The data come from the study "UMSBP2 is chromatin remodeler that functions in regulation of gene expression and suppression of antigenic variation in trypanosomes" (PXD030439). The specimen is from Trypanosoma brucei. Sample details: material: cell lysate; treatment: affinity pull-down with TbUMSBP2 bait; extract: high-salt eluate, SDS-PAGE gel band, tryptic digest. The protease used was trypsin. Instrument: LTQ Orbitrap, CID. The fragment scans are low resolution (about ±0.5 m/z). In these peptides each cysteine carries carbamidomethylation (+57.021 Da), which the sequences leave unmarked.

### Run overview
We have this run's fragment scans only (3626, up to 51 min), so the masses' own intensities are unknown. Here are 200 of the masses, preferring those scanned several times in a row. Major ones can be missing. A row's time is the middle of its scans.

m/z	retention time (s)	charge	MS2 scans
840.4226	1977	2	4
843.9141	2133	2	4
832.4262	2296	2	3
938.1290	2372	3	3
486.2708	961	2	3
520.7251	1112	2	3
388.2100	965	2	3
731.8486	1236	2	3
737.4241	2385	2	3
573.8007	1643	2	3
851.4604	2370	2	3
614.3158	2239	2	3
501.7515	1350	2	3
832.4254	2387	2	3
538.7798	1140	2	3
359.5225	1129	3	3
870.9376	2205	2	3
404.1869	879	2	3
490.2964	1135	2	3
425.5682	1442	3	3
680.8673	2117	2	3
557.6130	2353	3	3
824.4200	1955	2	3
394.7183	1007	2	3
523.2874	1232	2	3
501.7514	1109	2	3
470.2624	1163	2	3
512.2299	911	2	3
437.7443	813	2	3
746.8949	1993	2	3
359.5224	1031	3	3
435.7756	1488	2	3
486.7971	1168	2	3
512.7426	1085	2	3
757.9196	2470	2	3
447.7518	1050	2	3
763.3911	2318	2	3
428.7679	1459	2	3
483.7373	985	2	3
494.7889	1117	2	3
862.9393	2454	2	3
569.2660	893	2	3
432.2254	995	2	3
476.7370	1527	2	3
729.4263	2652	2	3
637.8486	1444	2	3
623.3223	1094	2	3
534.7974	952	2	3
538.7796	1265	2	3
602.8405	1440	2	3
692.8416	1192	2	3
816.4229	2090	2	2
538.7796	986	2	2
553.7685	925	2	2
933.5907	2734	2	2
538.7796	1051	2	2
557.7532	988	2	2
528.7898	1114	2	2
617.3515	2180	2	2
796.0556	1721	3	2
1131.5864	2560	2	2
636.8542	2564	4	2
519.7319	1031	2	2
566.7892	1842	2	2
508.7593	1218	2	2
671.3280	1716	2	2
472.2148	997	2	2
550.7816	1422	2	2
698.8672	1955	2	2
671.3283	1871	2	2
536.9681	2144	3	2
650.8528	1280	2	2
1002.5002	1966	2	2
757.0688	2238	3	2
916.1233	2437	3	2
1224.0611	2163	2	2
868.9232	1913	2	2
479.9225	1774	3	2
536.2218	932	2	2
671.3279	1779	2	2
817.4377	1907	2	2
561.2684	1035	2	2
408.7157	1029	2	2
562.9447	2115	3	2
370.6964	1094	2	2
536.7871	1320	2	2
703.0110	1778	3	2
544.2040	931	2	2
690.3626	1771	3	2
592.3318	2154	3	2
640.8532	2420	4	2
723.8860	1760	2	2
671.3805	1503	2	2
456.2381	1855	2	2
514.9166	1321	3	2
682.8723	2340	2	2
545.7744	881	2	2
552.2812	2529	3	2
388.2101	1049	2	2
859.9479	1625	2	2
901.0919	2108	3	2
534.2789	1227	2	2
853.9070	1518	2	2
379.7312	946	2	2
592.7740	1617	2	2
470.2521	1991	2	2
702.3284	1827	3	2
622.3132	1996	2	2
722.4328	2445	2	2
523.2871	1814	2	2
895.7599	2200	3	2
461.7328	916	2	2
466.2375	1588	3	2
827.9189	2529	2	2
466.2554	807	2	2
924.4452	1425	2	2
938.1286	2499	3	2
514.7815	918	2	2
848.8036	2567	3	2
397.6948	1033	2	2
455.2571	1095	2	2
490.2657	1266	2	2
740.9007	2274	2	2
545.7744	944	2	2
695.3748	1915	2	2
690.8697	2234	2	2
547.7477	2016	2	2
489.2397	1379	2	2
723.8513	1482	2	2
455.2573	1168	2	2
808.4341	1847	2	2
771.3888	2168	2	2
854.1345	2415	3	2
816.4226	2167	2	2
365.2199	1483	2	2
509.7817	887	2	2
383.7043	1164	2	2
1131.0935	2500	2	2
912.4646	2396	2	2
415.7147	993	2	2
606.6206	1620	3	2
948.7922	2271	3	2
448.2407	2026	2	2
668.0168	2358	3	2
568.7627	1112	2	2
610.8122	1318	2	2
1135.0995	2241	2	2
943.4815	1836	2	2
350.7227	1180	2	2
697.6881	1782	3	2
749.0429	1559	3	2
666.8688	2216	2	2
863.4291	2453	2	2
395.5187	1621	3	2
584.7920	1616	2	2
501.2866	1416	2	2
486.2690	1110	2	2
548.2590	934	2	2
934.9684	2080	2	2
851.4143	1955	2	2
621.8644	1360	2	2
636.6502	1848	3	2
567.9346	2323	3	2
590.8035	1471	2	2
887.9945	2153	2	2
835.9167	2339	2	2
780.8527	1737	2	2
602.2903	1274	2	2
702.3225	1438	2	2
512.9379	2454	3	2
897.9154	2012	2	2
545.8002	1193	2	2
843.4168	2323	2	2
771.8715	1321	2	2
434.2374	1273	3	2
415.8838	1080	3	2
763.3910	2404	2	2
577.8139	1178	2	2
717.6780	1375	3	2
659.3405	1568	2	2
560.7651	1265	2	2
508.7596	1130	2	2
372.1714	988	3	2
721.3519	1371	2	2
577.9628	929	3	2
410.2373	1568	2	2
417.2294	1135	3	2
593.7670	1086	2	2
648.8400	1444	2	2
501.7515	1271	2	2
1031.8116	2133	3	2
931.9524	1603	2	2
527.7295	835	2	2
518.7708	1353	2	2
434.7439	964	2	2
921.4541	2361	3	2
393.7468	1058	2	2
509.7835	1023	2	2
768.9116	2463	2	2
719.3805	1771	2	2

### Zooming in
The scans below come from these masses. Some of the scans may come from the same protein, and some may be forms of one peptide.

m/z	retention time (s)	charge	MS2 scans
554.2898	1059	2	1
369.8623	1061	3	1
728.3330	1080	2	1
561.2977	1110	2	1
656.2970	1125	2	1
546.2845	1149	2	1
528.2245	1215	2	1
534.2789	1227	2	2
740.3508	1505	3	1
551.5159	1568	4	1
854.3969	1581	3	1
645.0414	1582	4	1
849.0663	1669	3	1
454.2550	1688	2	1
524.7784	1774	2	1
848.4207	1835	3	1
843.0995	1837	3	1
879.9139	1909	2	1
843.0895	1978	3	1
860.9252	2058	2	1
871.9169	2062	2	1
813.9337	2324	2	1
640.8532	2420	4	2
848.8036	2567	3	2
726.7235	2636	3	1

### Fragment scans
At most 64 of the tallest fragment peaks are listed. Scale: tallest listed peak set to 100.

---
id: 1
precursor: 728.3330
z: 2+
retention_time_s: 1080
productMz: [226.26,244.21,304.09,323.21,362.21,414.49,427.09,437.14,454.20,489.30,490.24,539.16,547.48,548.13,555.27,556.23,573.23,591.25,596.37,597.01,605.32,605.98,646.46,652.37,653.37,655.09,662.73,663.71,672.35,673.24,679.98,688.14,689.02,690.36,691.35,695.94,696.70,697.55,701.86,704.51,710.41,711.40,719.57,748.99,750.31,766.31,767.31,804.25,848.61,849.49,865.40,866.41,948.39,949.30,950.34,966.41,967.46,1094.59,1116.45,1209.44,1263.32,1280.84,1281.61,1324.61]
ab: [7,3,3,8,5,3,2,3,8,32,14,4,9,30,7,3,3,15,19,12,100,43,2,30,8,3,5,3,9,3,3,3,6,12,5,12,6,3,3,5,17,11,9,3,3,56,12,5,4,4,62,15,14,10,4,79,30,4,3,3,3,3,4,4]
Interpreted peaks: 304.09 is y2, 362.21 is b3, 489.30 is y4, 490.24 is b4, 548.13 is y9^2, 573.23 is b5-H2O, 591.25 is b5, 596.37 is y10-H2O^2, 605.32 is y10^2, 652.37 is y5, 653.37 is y5 isotope, 672.35 is b6-H2O, 690.36 is b6, 691.35 is b6 isotope, 719.57 is precursor-H2O^2, 766.31 is y6, 767.31 is y6 isotope, 865.40 is y7, 866.41 is y7 isotope, 966.41 is y8, 1094.59 is y9, 1281.61 is b11, 1324.61 is y11
Call: MDDKTVNYGQER
Estimated confidence: near certain, 99%
Next best: -
Source protein: Elongation factor 1-alpha 1 (TEF1, P86934)

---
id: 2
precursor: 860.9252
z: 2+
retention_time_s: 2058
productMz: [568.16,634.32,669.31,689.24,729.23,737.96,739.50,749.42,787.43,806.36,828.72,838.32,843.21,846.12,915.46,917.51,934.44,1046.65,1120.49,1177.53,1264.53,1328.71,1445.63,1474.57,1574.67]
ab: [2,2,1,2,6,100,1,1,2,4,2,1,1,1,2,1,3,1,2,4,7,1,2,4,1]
Interpreted peaks: 634.32 is y5, 737.96 is y13^2, 749.42 is y6, 787.43 is b7, 806.36 is y7, 915.46 is b8, 934.44 is y8, 1120.49 is y9, 1177.53 is y10, 1264.53 is y11, 1445.63 is b13, 1474.57 is y13, 1574.67 is b14
Call: FVPISGWQGDNMIEK
Estimated confidence: near certain, 99%
Next best: -
Source protein: Elongation factor 1-alpha 1 (TEF1, P86934)

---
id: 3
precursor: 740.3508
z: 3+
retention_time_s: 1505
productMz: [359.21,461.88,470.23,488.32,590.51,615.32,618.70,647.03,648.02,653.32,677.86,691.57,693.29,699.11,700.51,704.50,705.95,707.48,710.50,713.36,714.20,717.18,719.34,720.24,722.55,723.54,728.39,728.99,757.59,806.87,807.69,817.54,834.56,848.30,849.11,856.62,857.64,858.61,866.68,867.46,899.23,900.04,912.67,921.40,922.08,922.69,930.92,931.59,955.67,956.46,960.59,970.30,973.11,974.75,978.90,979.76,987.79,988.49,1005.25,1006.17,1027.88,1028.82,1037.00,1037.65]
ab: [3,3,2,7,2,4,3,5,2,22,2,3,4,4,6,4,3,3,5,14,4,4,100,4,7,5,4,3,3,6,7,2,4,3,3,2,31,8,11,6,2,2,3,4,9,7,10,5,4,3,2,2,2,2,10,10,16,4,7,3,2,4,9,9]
Interpreted peaks: 359.21 is y3, 653.32 is y16^3, 857.64 is y14^2, 866.68 is b14^2, 930.92 is b15^2, 987.79 is b16^2, 1037.00 is b17^2 or y17^2
Call: M(ox)DDKTVNYGQERYDEIVK
Estimated confidence: near certain, 99%
Next best: -
Source protein: Elongation factor 1-alpha 1 (TEF1, P86934)

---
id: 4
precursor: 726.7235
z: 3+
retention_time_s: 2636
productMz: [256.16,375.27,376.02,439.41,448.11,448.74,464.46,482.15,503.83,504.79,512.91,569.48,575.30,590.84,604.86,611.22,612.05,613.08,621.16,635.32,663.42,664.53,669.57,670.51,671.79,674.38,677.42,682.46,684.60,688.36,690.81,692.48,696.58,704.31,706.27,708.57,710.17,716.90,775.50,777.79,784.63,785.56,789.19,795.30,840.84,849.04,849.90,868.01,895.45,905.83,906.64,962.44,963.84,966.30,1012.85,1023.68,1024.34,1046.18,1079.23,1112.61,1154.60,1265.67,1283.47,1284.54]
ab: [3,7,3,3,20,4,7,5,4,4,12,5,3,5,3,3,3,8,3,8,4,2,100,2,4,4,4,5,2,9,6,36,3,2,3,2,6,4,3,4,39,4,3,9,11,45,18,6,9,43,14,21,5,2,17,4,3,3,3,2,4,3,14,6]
Interpreted peaks: 256.16 is b3, 448.11 is y8^2, 482.15 is b5, 611.22 is b6, 669.57 is y18-H2O^3, 690.81 is b13^2, 692.48 is y12^2, 784.63 is y14^2, 795.30 is b8, 849.04 is y15^2, 895.45 is y8, 905.83 is y16^2, 962.44 is y17^2, 1012.85 is y18^2, 1024.34 is y9, 1154.60 is b11, 1283.47 is b12, 1284.54 is b12 isotope
Call: GPTLLEALDMLEPPVRPSDK
Estimated confidence: near certain, 99%
Next best: -
Source protein: Elongation factor 1-alpha 1 (TEF1, P86934)

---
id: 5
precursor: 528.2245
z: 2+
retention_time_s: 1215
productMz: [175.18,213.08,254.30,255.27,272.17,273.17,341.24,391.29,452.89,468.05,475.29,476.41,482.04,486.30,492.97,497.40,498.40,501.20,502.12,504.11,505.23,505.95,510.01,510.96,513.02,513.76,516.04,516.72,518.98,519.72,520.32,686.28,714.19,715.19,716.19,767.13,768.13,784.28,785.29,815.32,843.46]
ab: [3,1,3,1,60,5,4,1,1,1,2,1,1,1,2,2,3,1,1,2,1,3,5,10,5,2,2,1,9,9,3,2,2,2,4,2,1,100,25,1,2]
Interpreted peaks: none made
Call: no peptide assigned

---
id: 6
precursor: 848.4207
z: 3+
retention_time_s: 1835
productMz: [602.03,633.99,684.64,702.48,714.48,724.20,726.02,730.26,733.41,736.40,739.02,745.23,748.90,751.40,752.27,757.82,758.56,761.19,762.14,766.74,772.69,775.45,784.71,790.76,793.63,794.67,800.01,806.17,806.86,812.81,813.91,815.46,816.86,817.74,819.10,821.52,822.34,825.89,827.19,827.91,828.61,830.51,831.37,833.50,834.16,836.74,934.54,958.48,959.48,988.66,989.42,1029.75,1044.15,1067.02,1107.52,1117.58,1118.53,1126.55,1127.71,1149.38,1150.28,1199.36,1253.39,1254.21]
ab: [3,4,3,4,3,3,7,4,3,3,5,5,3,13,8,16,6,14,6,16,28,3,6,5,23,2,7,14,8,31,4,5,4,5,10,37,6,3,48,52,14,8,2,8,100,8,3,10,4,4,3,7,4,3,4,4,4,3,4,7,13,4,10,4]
Interpreted peaks: 757.82 is b14^2, 761.19 is b7, 762.14 is b7 isotope, 772.69 is y22^3, 793.63 is b15^2, 958.48 is y9, 959.48 is y9 isotope, 1107.52 is y21^2
Call: VETGVM(ox)KPGDVVTFAPANVTTEVK + a calcium ion in place of two protons (+37.947 Da) (site open)
Estimated confidence: long shot, 25%
Next best: -
Source protein: Elongation factor 1-alpha 1 (TEF1, P86934), if the peptide is right

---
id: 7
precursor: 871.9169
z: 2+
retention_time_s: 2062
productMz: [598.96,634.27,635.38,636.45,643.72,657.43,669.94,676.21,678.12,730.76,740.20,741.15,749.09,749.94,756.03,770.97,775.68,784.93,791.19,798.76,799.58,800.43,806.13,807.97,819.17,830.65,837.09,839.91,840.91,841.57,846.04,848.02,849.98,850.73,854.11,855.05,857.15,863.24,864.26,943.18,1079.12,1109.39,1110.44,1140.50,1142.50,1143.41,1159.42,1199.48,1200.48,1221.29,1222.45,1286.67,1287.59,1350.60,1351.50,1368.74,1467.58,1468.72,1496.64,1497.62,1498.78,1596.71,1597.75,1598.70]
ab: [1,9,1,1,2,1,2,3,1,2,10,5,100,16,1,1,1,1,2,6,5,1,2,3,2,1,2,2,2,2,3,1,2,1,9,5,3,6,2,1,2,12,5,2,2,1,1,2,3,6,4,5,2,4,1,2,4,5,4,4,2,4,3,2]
Against scan 2, this peptide measures about 21.98 Da heavier. The peaks in common include scan 2's y5. Moved by the same mass, divided by the ion's charge: that scan's b13 to 1467.58, b14 to 1596.71, y13 to 1496.64, y13^2 to 749.09.
Interpreted peaks: 634.27 is y5, 635.38 is y5 isotope, 740.20 is y13-H2O^2 or y13-NH3^2, 749.09 is y13^2, 1109.39 is b10, 1110.44 is b10 isotope, 1467.58 is b13, 1496.64 is y13, 1497.62 is y13 isotope, 1596.71 is b14, 1597.75 is b14 isotope
Call: FVPISGWQGDNMIEK, carrying a sodium ion in place of a proton (+21.982 Da) at an undetermined site
Estimated confidence: very likely, 90%
Next best: -
Source protein: Elongation factor 1-alpha 1 (TEF1, P86934)

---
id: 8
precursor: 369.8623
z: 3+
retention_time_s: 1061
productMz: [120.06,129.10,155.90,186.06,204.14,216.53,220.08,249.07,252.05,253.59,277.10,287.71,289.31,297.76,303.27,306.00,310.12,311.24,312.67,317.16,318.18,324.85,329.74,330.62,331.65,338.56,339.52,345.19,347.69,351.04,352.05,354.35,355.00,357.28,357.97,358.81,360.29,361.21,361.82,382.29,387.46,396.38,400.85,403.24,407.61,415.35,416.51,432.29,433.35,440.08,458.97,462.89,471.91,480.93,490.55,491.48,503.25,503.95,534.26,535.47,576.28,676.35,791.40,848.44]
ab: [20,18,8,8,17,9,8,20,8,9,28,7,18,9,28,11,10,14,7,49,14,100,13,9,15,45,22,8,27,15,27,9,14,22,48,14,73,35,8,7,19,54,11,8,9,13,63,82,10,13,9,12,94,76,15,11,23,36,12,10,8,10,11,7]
Interpreted peaks: 120.06 is immonium F, 129.10 is y1-H2O, 204.14 is y2, 249.07 is a2, 252.05 is y5^2, 277.10 is b2, 287.71 is y6^2, 303.27 is b5^2, 317.16 is y3, 329.74 is b6-H2O^2, 338.56 is b6^2, 396.38 is b7^2, 416.51 is y8^2, 432.29 is y4, 433.35 is y4 isotope, 480.93 is y9^2, 503.25 is y5, 534.26 is b4, 676.35 is b6, 791.40 is b7
Call: FEKEAADIGK
Estimated confidence: near certain, 99%
Next best: -
Source protein: Elongation factor 1-alpha 1 (TEF1, P86934)

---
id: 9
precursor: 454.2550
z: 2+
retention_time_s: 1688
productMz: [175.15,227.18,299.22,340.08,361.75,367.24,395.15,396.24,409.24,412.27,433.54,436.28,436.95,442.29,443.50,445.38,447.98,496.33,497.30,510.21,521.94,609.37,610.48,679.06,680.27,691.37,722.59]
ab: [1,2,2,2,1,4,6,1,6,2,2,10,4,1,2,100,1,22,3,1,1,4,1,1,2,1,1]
Interpreted peaks: 175.15 is y1, 299.22 is b3, 395.15 is b4-NH3, 396.24 is b4-NH3 isotope, 409.24 is y3, 412.27 is b4, 445.38 is precursor-H2O^2, 496.33 is y4, 497.30 is y4 isotope, 609.37 is y5, 610.48 is y5 isotope
Call: QGLISSFR
Estimated confidence: very likely, 90%
Next best: -
Source protein: Uncharacterized protein (Tb11.01.6510, Q381U7)

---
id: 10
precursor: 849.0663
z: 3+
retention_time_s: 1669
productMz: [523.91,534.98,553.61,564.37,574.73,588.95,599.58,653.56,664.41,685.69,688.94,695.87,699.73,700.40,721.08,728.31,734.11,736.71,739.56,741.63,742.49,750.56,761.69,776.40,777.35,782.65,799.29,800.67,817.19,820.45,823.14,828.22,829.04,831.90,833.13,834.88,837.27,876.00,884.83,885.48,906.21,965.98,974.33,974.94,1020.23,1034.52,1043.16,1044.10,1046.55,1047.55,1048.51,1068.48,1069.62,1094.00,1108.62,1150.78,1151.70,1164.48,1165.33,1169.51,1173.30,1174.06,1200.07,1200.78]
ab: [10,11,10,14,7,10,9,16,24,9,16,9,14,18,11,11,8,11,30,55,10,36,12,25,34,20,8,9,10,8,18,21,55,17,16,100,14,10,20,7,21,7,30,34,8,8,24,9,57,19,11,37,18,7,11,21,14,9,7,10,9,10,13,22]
Interpreted peaks: 534.98 is y10^2, 564.37 is y5, 588.95 is b10^2, 653.56 is b11^2, 685.69 is y13^2, 688.94 is b12^2, 721.08 is y14^2, 739.56 is b13^2 or y20^3, 777.35 is y7 or y15^2, 820.45 is y22^3, 884.83 is b16^2, 906.21 is y17^2, 974.94 is y18^2, 1020.23 is b19^2, 1043.16 is y19^2, 1068.48 is y10, 1069.62 is y10 isotope, 1108.62 is y20^2, 1150.78 is b21^2, 1169.51 is y11, 1173.30 is y21^2, 1200.07 is b22^2
Call: SIEMHHEQLAEATPGDNVGFNVK and a sodium ion in place of a proton (+21.982 Da), position not fixed by the fragments
Estimated confidence: very likely, 90%
Next best: -
Source protein: Elongation factor 1-alpha 1 (TEF1, P86934)

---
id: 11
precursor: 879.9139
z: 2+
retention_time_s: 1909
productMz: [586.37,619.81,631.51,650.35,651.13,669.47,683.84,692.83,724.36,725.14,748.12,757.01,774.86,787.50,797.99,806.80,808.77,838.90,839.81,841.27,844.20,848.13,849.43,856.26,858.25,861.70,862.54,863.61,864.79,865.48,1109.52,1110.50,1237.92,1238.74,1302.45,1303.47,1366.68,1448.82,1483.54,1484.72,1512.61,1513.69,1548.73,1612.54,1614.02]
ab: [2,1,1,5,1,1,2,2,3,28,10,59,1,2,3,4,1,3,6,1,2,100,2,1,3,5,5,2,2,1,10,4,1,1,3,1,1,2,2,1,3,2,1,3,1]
Relative to scan 7, the neutral mass is about 15.99 Da heavier. The peaks in common include that scan's b10. Moved by the same mass, divided by the ion's charge: scan 7's b14 to 1612.54, y5 to 650.35, y13 to 1512.61, y13^2 to 757.01.
Interpreted peaks: 650.35 is y5, 748.12 is y13-H2O^2 or y13-NH3^2, 757.01 is y13^2, 1109.52 is b10, 1110.50 is b10 isotope, 1302.45 is y11, 1303.47 is y11 isotope, 1512.61 is y13, 1513.69 is y13 isotope, 1612.54 is b14
Call: FVPISGWQGDNM(ox)IEK with a sodium ion in place of a proton (+21.982 Da); the site is not settled
Estimated confidence: very likely, 90%
Next best: -
Source protein: Elongation factor 1-alpha 1 (TEF1, P86934)

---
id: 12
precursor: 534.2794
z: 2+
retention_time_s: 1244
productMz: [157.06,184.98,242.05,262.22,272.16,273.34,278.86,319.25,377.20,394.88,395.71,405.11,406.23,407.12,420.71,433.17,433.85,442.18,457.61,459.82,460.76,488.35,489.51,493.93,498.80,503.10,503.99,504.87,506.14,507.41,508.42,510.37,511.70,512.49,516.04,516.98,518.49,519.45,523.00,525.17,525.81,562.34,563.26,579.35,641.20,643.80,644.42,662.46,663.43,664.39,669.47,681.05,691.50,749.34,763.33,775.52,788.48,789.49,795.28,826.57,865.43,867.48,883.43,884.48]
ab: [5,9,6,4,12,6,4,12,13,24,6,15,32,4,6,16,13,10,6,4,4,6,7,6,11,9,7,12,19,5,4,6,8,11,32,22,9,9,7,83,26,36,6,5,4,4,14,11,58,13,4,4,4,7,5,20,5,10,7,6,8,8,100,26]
Interpreted peaks: 184.98 is b2, 242.05 is b3, 262.22 is y2, 319.25 is y3, 377.20 is a4, 405.11 is b4, 406.23 is y4, 407.12 is y4 isotope, 442.18 is y9^2, 498.80 is y10^2, 506.14 is b5, 525.17 is precursor-H2O^2, 562.34 is y6, 644.42 is b7-H2O, 662.46 is b7, 663.43 is y7, 664.39 is y7 isotope, 749.34 is b8, 788.48 is b9-H2O, 826.57 is y8, 865.43 is y9-H2O or a10, 883.43 is y9, 884.48 is y9 isotope
Call: AIGYTGVSGSR
Estimated confidence: near certain, 99%
Next best: -
Source protein: Uncharacterized protein (Tb11.01.6510, Q381U7)

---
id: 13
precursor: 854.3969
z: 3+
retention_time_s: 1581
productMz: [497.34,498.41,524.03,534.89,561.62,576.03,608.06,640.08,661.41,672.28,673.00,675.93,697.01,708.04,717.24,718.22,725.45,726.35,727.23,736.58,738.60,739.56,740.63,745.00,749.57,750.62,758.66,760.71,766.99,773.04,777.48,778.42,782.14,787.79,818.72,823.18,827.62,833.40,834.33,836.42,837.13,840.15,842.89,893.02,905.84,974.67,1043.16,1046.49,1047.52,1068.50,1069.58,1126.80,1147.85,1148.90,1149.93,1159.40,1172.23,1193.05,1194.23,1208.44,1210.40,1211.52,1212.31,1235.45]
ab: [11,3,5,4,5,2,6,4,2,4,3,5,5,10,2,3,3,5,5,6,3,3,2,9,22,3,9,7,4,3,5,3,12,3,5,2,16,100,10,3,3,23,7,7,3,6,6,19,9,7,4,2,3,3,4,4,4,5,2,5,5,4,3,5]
Interpreted peaks: 708.04 is b12^2, 745.00 is y20^3, 749.57 is b13-H2O^2, 758.66 is b13^2, 1043.16 is y19^2, 1046.49 is y10, 1047.52 is y10 isotope
Call: SIEM(ox)HHEQLAEATPGDNVGFNVK and a sodium ion in place of a proton (+21.982 Da), position not fixed by the fragments
Estimated confidence: toss-up, 40%
Next best: -
Source protein: Elongation factor 1-alpha 1 (TEF1, P86934), if the peptide is right

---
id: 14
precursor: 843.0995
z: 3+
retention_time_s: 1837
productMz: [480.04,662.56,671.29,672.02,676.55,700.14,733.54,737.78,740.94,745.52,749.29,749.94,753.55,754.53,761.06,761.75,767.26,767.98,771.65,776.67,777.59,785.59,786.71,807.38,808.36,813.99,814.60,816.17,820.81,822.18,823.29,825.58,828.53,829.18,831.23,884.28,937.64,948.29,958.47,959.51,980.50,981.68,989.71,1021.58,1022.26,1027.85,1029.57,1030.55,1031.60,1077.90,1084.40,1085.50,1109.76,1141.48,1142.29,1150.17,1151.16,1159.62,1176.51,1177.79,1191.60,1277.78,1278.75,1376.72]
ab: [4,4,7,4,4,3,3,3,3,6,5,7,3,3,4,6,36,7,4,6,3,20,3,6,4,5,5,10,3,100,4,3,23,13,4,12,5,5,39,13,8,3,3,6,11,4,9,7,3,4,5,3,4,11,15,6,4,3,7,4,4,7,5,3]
Interpreted peaks: none made
Call: unassigned

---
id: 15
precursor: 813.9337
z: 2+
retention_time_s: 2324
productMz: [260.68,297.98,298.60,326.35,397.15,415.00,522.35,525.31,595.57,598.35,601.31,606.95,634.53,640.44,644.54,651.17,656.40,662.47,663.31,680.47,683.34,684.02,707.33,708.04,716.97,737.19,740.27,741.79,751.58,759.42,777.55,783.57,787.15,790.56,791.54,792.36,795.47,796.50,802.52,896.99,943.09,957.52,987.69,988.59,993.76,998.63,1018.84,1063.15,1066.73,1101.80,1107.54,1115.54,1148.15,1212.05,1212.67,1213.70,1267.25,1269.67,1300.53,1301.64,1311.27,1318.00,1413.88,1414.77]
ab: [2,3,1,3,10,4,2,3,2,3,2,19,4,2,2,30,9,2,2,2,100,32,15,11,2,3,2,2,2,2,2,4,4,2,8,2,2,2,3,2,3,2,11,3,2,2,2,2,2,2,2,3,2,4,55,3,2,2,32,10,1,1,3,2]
Interpreted peaks: 397.15 is b4-H2O, 606.95 is y10^2, 640.44 is b6, 656.40 is y5, 707.33 is y12^2, 987.69 is y8, 988.59 is y8 isotope, 1115.54 is y9, 1212.67 is y10, 1213.70 is y10 isotope
Call: TITVPQPSFFNTFK
Estimated confidence: near certain, 99%
Next best: -
Source protein: Nucleosome assembly protein, putative (Tb10.61.1330, Q387Z3)

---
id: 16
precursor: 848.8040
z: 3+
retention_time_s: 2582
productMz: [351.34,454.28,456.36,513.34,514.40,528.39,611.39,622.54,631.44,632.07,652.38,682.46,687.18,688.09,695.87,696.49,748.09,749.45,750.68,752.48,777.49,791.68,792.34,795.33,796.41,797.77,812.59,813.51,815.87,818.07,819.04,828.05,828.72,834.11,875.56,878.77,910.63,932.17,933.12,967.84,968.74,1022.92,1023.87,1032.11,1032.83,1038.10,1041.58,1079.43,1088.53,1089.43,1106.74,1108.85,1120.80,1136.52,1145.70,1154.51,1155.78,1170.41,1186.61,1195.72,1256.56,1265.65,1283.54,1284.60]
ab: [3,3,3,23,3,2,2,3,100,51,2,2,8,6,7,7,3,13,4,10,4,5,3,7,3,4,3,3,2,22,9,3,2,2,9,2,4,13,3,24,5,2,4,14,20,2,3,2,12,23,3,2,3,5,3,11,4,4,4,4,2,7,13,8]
Relative to scan 4, this peptide measures about 366.24 Da heavier. Shared peaks include scan 4's b11 and b12. Shifted by that mass, divided by the ion's charge: scan 4's y8^2 to 631.44 (y11^2 here), y12^2 to 875.56 (y15^2 here), y14^2 to 967.84 (y17^2 here), y15^2 to 1032.11 (y18^2 here), y16^2 to 1088.53 (y19^2 here).
Interpreted peaks: 513.34 is y4, 514.40 is y4 isotope, 631.44 is y11^2, 695.87 is y12^2, 752.48 is y13^2, 818.07 is y14^2, 875.56 is y15^2, 932.17 is y16^2, 967.84 is y17^2, 1032.11 is y18^2, 1041.58 is b10, 1088.53 is y19^2, 1154.51 is b11, 1195.72 is y21^2, 1283.54 is b12, 1284.60 is b12 isotope
Call: GPTLLEALDMLEPPVRPSDKPLR
Estimated confidence: near certain, 99%
Next best: -
Source protein: Elongation factor 1-alpha 1 (TEF1, P86934)

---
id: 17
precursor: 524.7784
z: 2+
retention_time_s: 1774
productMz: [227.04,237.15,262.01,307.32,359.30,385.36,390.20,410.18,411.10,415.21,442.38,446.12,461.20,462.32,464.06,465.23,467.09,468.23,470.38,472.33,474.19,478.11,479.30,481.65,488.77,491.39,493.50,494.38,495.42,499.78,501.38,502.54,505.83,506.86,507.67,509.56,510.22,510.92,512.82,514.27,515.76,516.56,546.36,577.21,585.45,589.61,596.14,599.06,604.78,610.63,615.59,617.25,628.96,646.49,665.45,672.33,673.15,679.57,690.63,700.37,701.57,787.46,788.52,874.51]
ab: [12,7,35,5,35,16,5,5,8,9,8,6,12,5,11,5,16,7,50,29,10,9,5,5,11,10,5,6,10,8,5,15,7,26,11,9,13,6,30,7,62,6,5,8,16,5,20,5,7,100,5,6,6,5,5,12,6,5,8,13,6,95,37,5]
Interpreted peaks: 262.01 is b2, 359.30 is y3, 446.12 is b4-H2O, 464.06 is b4, 472.33 is y4, 474.19 is y8^2, 515.76 is precursor-H2O^2, 577.21 is b5, 585.45 is y5, 672.33 is b6-H2O, 673.15 is b6-H2O isotope, 700.37 is y6, 787.46 is y7, 788.52 is y7 isotope, 874.51 is b8
Call: TCSDLLALR
Estimated confidence: near certain, 99%
Next best: -
Source protein: UTP--glucose-1-phosphate uridylyltransferase (Tb10.389.0330, Q388T4)

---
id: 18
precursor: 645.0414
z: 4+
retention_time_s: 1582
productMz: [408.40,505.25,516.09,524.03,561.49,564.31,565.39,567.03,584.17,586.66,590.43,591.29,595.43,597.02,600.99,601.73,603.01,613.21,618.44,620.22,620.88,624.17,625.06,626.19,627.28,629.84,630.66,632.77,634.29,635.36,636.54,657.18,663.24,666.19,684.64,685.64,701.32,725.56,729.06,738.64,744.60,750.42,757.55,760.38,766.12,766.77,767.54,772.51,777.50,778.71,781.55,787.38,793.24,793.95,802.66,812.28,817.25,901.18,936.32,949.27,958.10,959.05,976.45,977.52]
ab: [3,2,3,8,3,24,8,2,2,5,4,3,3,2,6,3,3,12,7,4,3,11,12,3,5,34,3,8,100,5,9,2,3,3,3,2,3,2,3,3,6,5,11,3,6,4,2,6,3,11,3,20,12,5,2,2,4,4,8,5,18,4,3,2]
Interpreted peaks: none made
Call: no confident match

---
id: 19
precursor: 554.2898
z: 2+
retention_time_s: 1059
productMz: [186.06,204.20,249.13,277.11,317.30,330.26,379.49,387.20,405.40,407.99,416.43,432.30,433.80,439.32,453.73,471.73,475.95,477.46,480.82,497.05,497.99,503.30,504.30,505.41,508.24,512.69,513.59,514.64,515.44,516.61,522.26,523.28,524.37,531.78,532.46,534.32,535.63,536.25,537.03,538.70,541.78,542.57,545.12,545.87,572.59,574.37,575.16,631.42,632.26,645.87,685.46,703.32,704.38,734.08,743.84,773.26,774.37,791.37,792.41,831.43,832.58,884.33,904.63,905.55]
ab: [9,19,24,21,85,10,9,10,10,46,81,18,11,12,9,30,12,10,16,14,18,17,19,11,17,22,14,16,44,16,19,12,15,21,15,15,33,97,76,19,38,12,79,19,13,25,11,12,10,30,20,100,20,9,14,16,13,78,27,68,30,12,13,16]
The same neutral mass as scan 8, in a different charge state and at about the same time. Recurring here: scan 8's b4, b7, y2, y3, y4, y5, y8^2 and y9^2.
Interpreted peaks: 204.20 is y2, 249.13 is a2, 277.11 is b2, 317.30 is y3, 387.20 is b3-H2O, 416.43 is y8^2, 432.30 is y4, 480.82 is y9^2, 503.30 is y5, 534.32 is b4, 545.12 is precursor-H2O^2, 574.37 is y6, 703.32 is y7, 704.38 is y7 isotope, 773.26 is b7-H2O, 791.37 is b7, 792.41 is b7 isotope, 831.43 is y8, 832.58 is y8 isotope
Call: FEKEAADIGK
Estimated confidence: near certain, 99%
Next best: -
Source protein: Elongation factor 1-alpha 1 (TEF1, P86934)

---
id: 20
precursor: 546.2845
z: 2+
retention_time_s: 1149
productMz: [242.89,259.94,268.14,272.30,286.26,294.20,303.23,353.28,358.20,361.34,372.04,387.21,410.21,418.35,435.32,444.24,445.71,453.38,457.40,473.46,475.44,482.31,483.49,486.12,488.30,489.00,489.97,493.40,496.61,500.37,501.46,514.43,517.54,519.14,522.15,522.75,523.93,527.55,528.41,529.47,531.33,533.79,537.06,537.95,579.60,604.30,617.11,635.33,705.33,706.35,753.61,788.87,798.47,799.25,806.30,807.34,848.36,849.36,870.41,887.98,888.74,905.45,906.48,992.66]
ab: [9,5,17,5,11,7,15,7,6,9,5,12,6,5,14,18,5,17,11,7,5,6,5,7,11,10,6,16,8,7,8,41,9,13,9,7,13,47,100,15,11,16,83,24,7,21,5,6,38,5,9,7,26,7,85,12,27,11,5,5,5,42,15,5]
Interpreted peaks: 268.14 is b3-H2O, 286.26 is b3, 303.23 is y3, 353.28 is y7^2, 387.21 is b4, 418.35 is y4, 453.38 is y9^2, 488.30 is b5, 537.06 is precursor-H2O^2, 604.30 is y6, 705.33 is y7, 706.35 is y7 isotope, 806.30 is y8, 807.34 is y8 isotope, 870.41 is b9-H2O, 905.45 is y9, 906.48 is y9 isotope
Call: VSVTTDADVGK
Estimated confidence: near certain, 99%
Next best: -
Source protein: Nucleosome assembly protein, putative (Tb10.61.1330, Q387Z3)

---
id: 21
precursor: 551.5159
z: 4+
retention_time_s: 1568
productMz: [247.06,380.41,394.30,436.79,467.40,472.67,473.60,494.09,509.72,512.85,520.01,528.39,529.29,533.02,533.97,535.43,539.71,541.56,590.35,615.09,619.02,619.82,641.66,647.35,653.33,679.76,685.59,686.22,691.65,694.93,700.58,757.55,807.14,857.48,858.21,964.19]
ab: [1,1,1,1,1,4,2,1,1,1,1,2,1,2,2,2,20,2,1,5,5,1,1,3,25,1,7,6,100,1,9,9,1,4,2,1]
Interpreted peaks: 615.09 is y15^3, 619.02 is y10^2, 653.33 is y16^3 or b16^3, 691.65 is y17^3, 700.58 is y11^2, 757.55 is y12^2, 857.48 is y14^2
Call: MDDKTVNYGQERYDEIVK
Estimated confidence: near certain, 99%
Next best: -
Source protein: Elongation factor 1-alpha 1 (TEF1, P86934)

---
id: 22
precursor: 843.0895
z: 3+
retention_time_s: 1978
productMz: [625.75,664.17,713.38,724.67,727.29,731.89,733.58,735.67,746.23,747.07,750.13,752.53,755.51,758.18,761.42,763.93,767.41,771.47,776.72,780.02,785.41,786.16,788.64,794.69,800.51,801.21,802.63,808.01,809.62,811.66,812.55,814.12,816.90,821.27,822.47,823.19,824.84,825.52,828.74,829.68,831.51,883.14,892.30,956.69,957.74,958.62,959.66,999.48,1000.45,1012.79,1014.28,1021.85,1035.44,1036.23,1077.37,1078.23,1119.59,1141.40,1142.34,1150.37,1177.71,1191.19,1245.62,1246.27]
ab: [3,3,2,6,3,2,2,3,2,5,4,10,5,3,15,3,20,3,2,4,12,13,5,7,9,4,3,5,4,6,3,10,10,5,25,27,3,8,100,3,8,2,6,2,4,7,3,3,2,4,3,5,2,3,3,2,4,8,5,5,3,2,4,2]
Interpreted peaks: 767.41 is y22^3, 785.41 is b15^2, 958.62 is y9, 959.66 is y9 isotope
Call: VETGVMKPGDVVTFAPANVTTEVK with a calcium ion in place of two protons (+37.947 Da) (unlocalised)
Estimated confidence: long shot, 35%
Next best: -
Source protein: Elongation factor 1-alpha 1 (TEF1, P86934), if the peptide is right

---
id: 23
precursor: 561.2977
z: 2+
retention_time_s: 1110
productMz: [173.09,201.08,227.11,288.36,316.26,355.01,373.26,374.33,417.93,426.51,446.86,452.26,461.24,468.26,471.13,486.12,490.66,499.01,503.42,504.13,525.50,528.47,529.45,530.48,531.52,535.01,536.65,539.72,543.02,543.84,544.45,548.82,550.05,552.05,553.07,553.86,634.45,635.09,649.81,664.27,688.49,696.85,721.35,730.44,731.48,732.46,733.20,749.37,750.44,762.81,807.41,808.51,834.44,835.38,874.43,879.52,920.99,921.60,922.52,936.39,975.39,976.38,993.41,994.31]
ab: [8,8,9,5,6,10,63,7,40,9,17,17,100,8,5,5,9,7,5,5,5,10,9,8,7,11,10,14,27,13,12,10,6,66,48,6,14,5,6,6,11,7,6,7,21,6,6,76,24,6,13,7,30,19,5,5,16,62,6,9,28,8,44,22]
Interpreted peaks: 373.26 is y3, 374.33 is y3 isotope, 468.26 is y4-H2O, 486.12 is y4, 552.05 is precursor-H2O^2, 721.35 is a7, 731.48 is b7-H2O, 749.37 is b7, 750.44 is b7 isotope, 807.41 is y7, 808.51 is y7 isotope, 936.39 is y8, 975.39 is b9, 976.38 is b9 isotope, 993.41 is y9, 994.31 is y9 isotope
Call: KGETGYIPEK
Estimated confidence: near certain, 99%
Next best: -
Source protein: UTP--glucose-1-phosphate uridylyltransferase (Tb10.389.0330, Q388T4)

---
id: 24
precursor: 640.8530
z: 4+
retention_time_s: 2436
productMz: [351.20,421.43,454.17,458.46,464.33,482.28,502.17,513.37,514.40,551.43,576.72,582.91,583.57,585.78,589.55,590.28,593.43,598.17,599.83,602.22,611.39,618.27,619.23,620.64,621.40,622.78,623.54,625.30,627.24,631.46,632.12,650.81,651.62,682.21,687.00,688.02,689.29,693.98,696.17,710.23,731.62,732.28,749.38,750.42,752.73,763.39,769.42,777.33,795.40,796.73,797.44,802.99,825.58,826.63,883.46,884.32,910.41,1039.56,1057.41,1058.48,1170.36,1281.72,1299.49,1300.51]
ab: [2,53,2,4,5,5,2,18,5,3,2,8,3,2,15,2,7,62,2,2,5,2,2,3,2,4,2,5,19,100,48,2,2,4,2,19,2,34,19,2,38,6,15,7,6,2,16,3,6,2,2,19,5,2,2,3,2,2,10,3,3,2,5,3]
Compared with scan 16, the neutral mass is about 15.99 Da heavier. Recurring here: that scan's y4, y11^2 and y12^2. Shifted by that mass, divided by the ion's charge: scan 16's b10 to 1057.41, b12 to 1299.49, y15^2 to 883.46.
Interpreted peaks: 351.20 is b4-H2O, 421.43 is y11^3, 482.28 is b5, 513.37 is y4, 514.40 is y4 isotope, 582.91 is y10^2, 585.78 is b11^2, 589.55 is y15^3, 627.24 is y16^3, 631.46 is y11^2, 682.21 is b7, 693.98 is y18^3, 696.17 is y12^2, 731.62 is y19^3, 769.42 is y20^3, 777.33 is b8-H2O, 802.99 is y21^3, 883.46 is y15^2, 910.41 is b9, 1057.41 is b10, 1058.48 is b10 isotope, 1299.49 is b12, 1300.51 is b12 isotope
Call: GPTLLEALDM(ox)LEPPVRPSDKPLR
Estimated confidence: near certain, 99%
Next best: -
Source protein: Elongation factor 1-alpha 1 (TEF1, P86934)

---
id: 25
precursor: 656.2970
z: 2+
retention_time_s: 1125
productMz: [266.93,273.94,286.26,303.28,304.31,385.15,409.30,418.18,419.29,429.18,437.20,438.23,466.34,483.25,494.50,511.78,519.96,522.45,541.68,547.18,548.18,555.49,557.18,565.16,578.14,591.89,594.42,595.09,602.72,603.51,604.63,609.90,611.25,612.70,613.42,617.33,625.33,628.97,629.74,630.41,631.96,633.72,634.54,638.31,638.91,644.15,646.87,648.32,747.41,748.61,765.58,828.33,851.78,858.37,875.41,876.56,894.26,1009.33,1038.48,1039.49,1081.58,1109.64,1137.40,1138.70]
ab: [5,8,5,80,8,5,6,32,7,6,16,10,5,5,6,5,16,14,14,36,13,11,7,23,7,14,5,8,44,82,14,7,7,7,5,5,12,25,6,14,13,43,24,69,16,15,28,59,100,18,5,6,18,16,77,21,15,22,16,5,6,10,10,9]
Interpreted peaks: 273.94 is b3, 286.26 is y2-NH3, 303.28 is y2, 409.30 is a4, 418.18 is y3, 437.20 is b4, 519.96 is y8^2, 547.18 is y4, 555.49 is y9^2, 565.16 is b5, 612.70 is y10^2, 648.32 is y5, 747.41 is y6, 765.58 is b7, 858.37 is y7-NH3, 875.41 is y7, 876.56 is y7 isotope, 894.26 is b8, 1009.33 is b9, 1038.48 is y8, 1039.49 is y8 isotope, 1109.64 is y9, 1137.40 is b10
Call: SDAYQVTEDQR
Estimated confidence: near certain, 99%
Next best: -
Source protein: UTP--glucose-1-phosphate uridylyltransferase (Tb10.389.0330, Q388T4)

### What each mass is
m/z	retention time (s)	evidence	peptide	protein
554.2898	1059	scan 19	FEKEAADIGK	TEF1
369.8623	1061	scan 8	FEKEAADIGK	TEF1
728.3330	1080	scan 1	MDDKTVNYGQER	TEF1
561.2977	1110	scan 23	KGETGYIPEK	UTP--glucose-1-phosphate uridylyltransferase (Q388T4)
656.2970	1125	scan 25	SDAYQVTEDQR	UTP--glucose-1-phosphate uridylyltransferase (Q388T4)
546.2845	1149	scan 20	VSVTTDADVGK	Nucleosome assembly protein, putative (Q387Z3)
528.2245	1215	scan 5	unknown	-
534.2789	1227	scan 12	AIGYTGVSGSR	Uncharacterized protein (Q381U7)
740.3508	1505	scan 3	M(ox)DDKTVNYGQERYDEIVK	TEF1
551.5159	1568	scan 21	MDDKTVNYGQERYDEIVK	TEF1
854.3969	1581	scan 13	SIEM(ox)HHEQLAEATPGDNVGFNVK with a sodium ion in place of a proton (+21.982 Da); the site is not settled (only a guess)	TEF1, if the peptide is right
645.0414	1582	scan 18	unknown	-
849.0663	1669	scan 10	SIEMHHEQLAEATPGDNVGFNVK + a sodium ion in place of a proton (+21.982 Da) (site open)	TEF1
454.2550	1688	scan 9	QGLISSFR	Uncharacterized protein (Q381U7)
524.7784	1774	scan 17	TCSDLLALR	UTP--glucose-1-phosphate uridylyltransferase (Q388T4)
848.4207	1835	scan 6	VETGVM(ox)KPGDVVTFAPANVTTEVK plus a calcium ion in place of two protons (+37.947 Da), site not determined (only a guess)	TEF1, if the peptide is right
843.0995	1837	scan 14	unknown	-
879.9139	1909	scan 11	FVPISGWQGDNM(ox)IEK with a sodium ion in place of a proton (+21.982 Da) (unlocalised)	TEF1
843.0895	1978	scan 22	VETGVMKPGDVVTFAPANVTTEVK and a calcium ion in place of two protons (+37.947 Da), position not fixed by the fragments (only a guess)	TEF1, if the peptide is right
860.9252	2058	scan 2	FVPISGWQGDNMIEK	TEF1
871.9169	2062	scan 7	FVPISGWQGDNMIEK, carrying a sodium ion in place of a proton (+21.982 Da) at an undetermined site	TEF1
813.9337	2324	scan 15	TITVPQPSFFNTFK	Nucleosome assembly protein, putative (Q387Z3)
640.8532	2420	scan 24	GPTLLEALDM(ox)LEPPVRPSDKPLR	TEF1
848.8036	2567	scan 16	GPTLLEALDMLEPPVRPSDKPLR	TEF1
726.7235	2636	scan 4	GPTLLEALDMLEPPVRPSDK	TEF1

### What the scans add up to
- Scans 1, 2, 3, 4, 7, 8, 10, 11, 16, 19, 21 and 24: 7 peptides of Elongation factor 1-alpha 1 (TEF1, P86934). These scans cover residues 42-51, 155-172, 190-204, 213-235 and 279-301 of its 449 residues. Scans 6, 13 and 22 may belong here too.
- Scans 9 and 12: 2 peptides of Uncharacterized protein (Tb11.01.6510, Q381U7). These scans cover residues 118-125 and 143-153 of its 371 residues.
- Scans 15 and 20: 2 peptides of Nucleosome assembly protein, putative (Tb10.61.1330, Q387Z3). These scans cover residues 120-130 and 240-253 of its 366 residues.
- Scans 17, 23 and 25: 3 peptides of UTP--glucose-1-phosphate uridylyltransferase (Tb10.389.0330, Q388T4). These scans cover residues 42-51 and 378-397 of its 485 residues.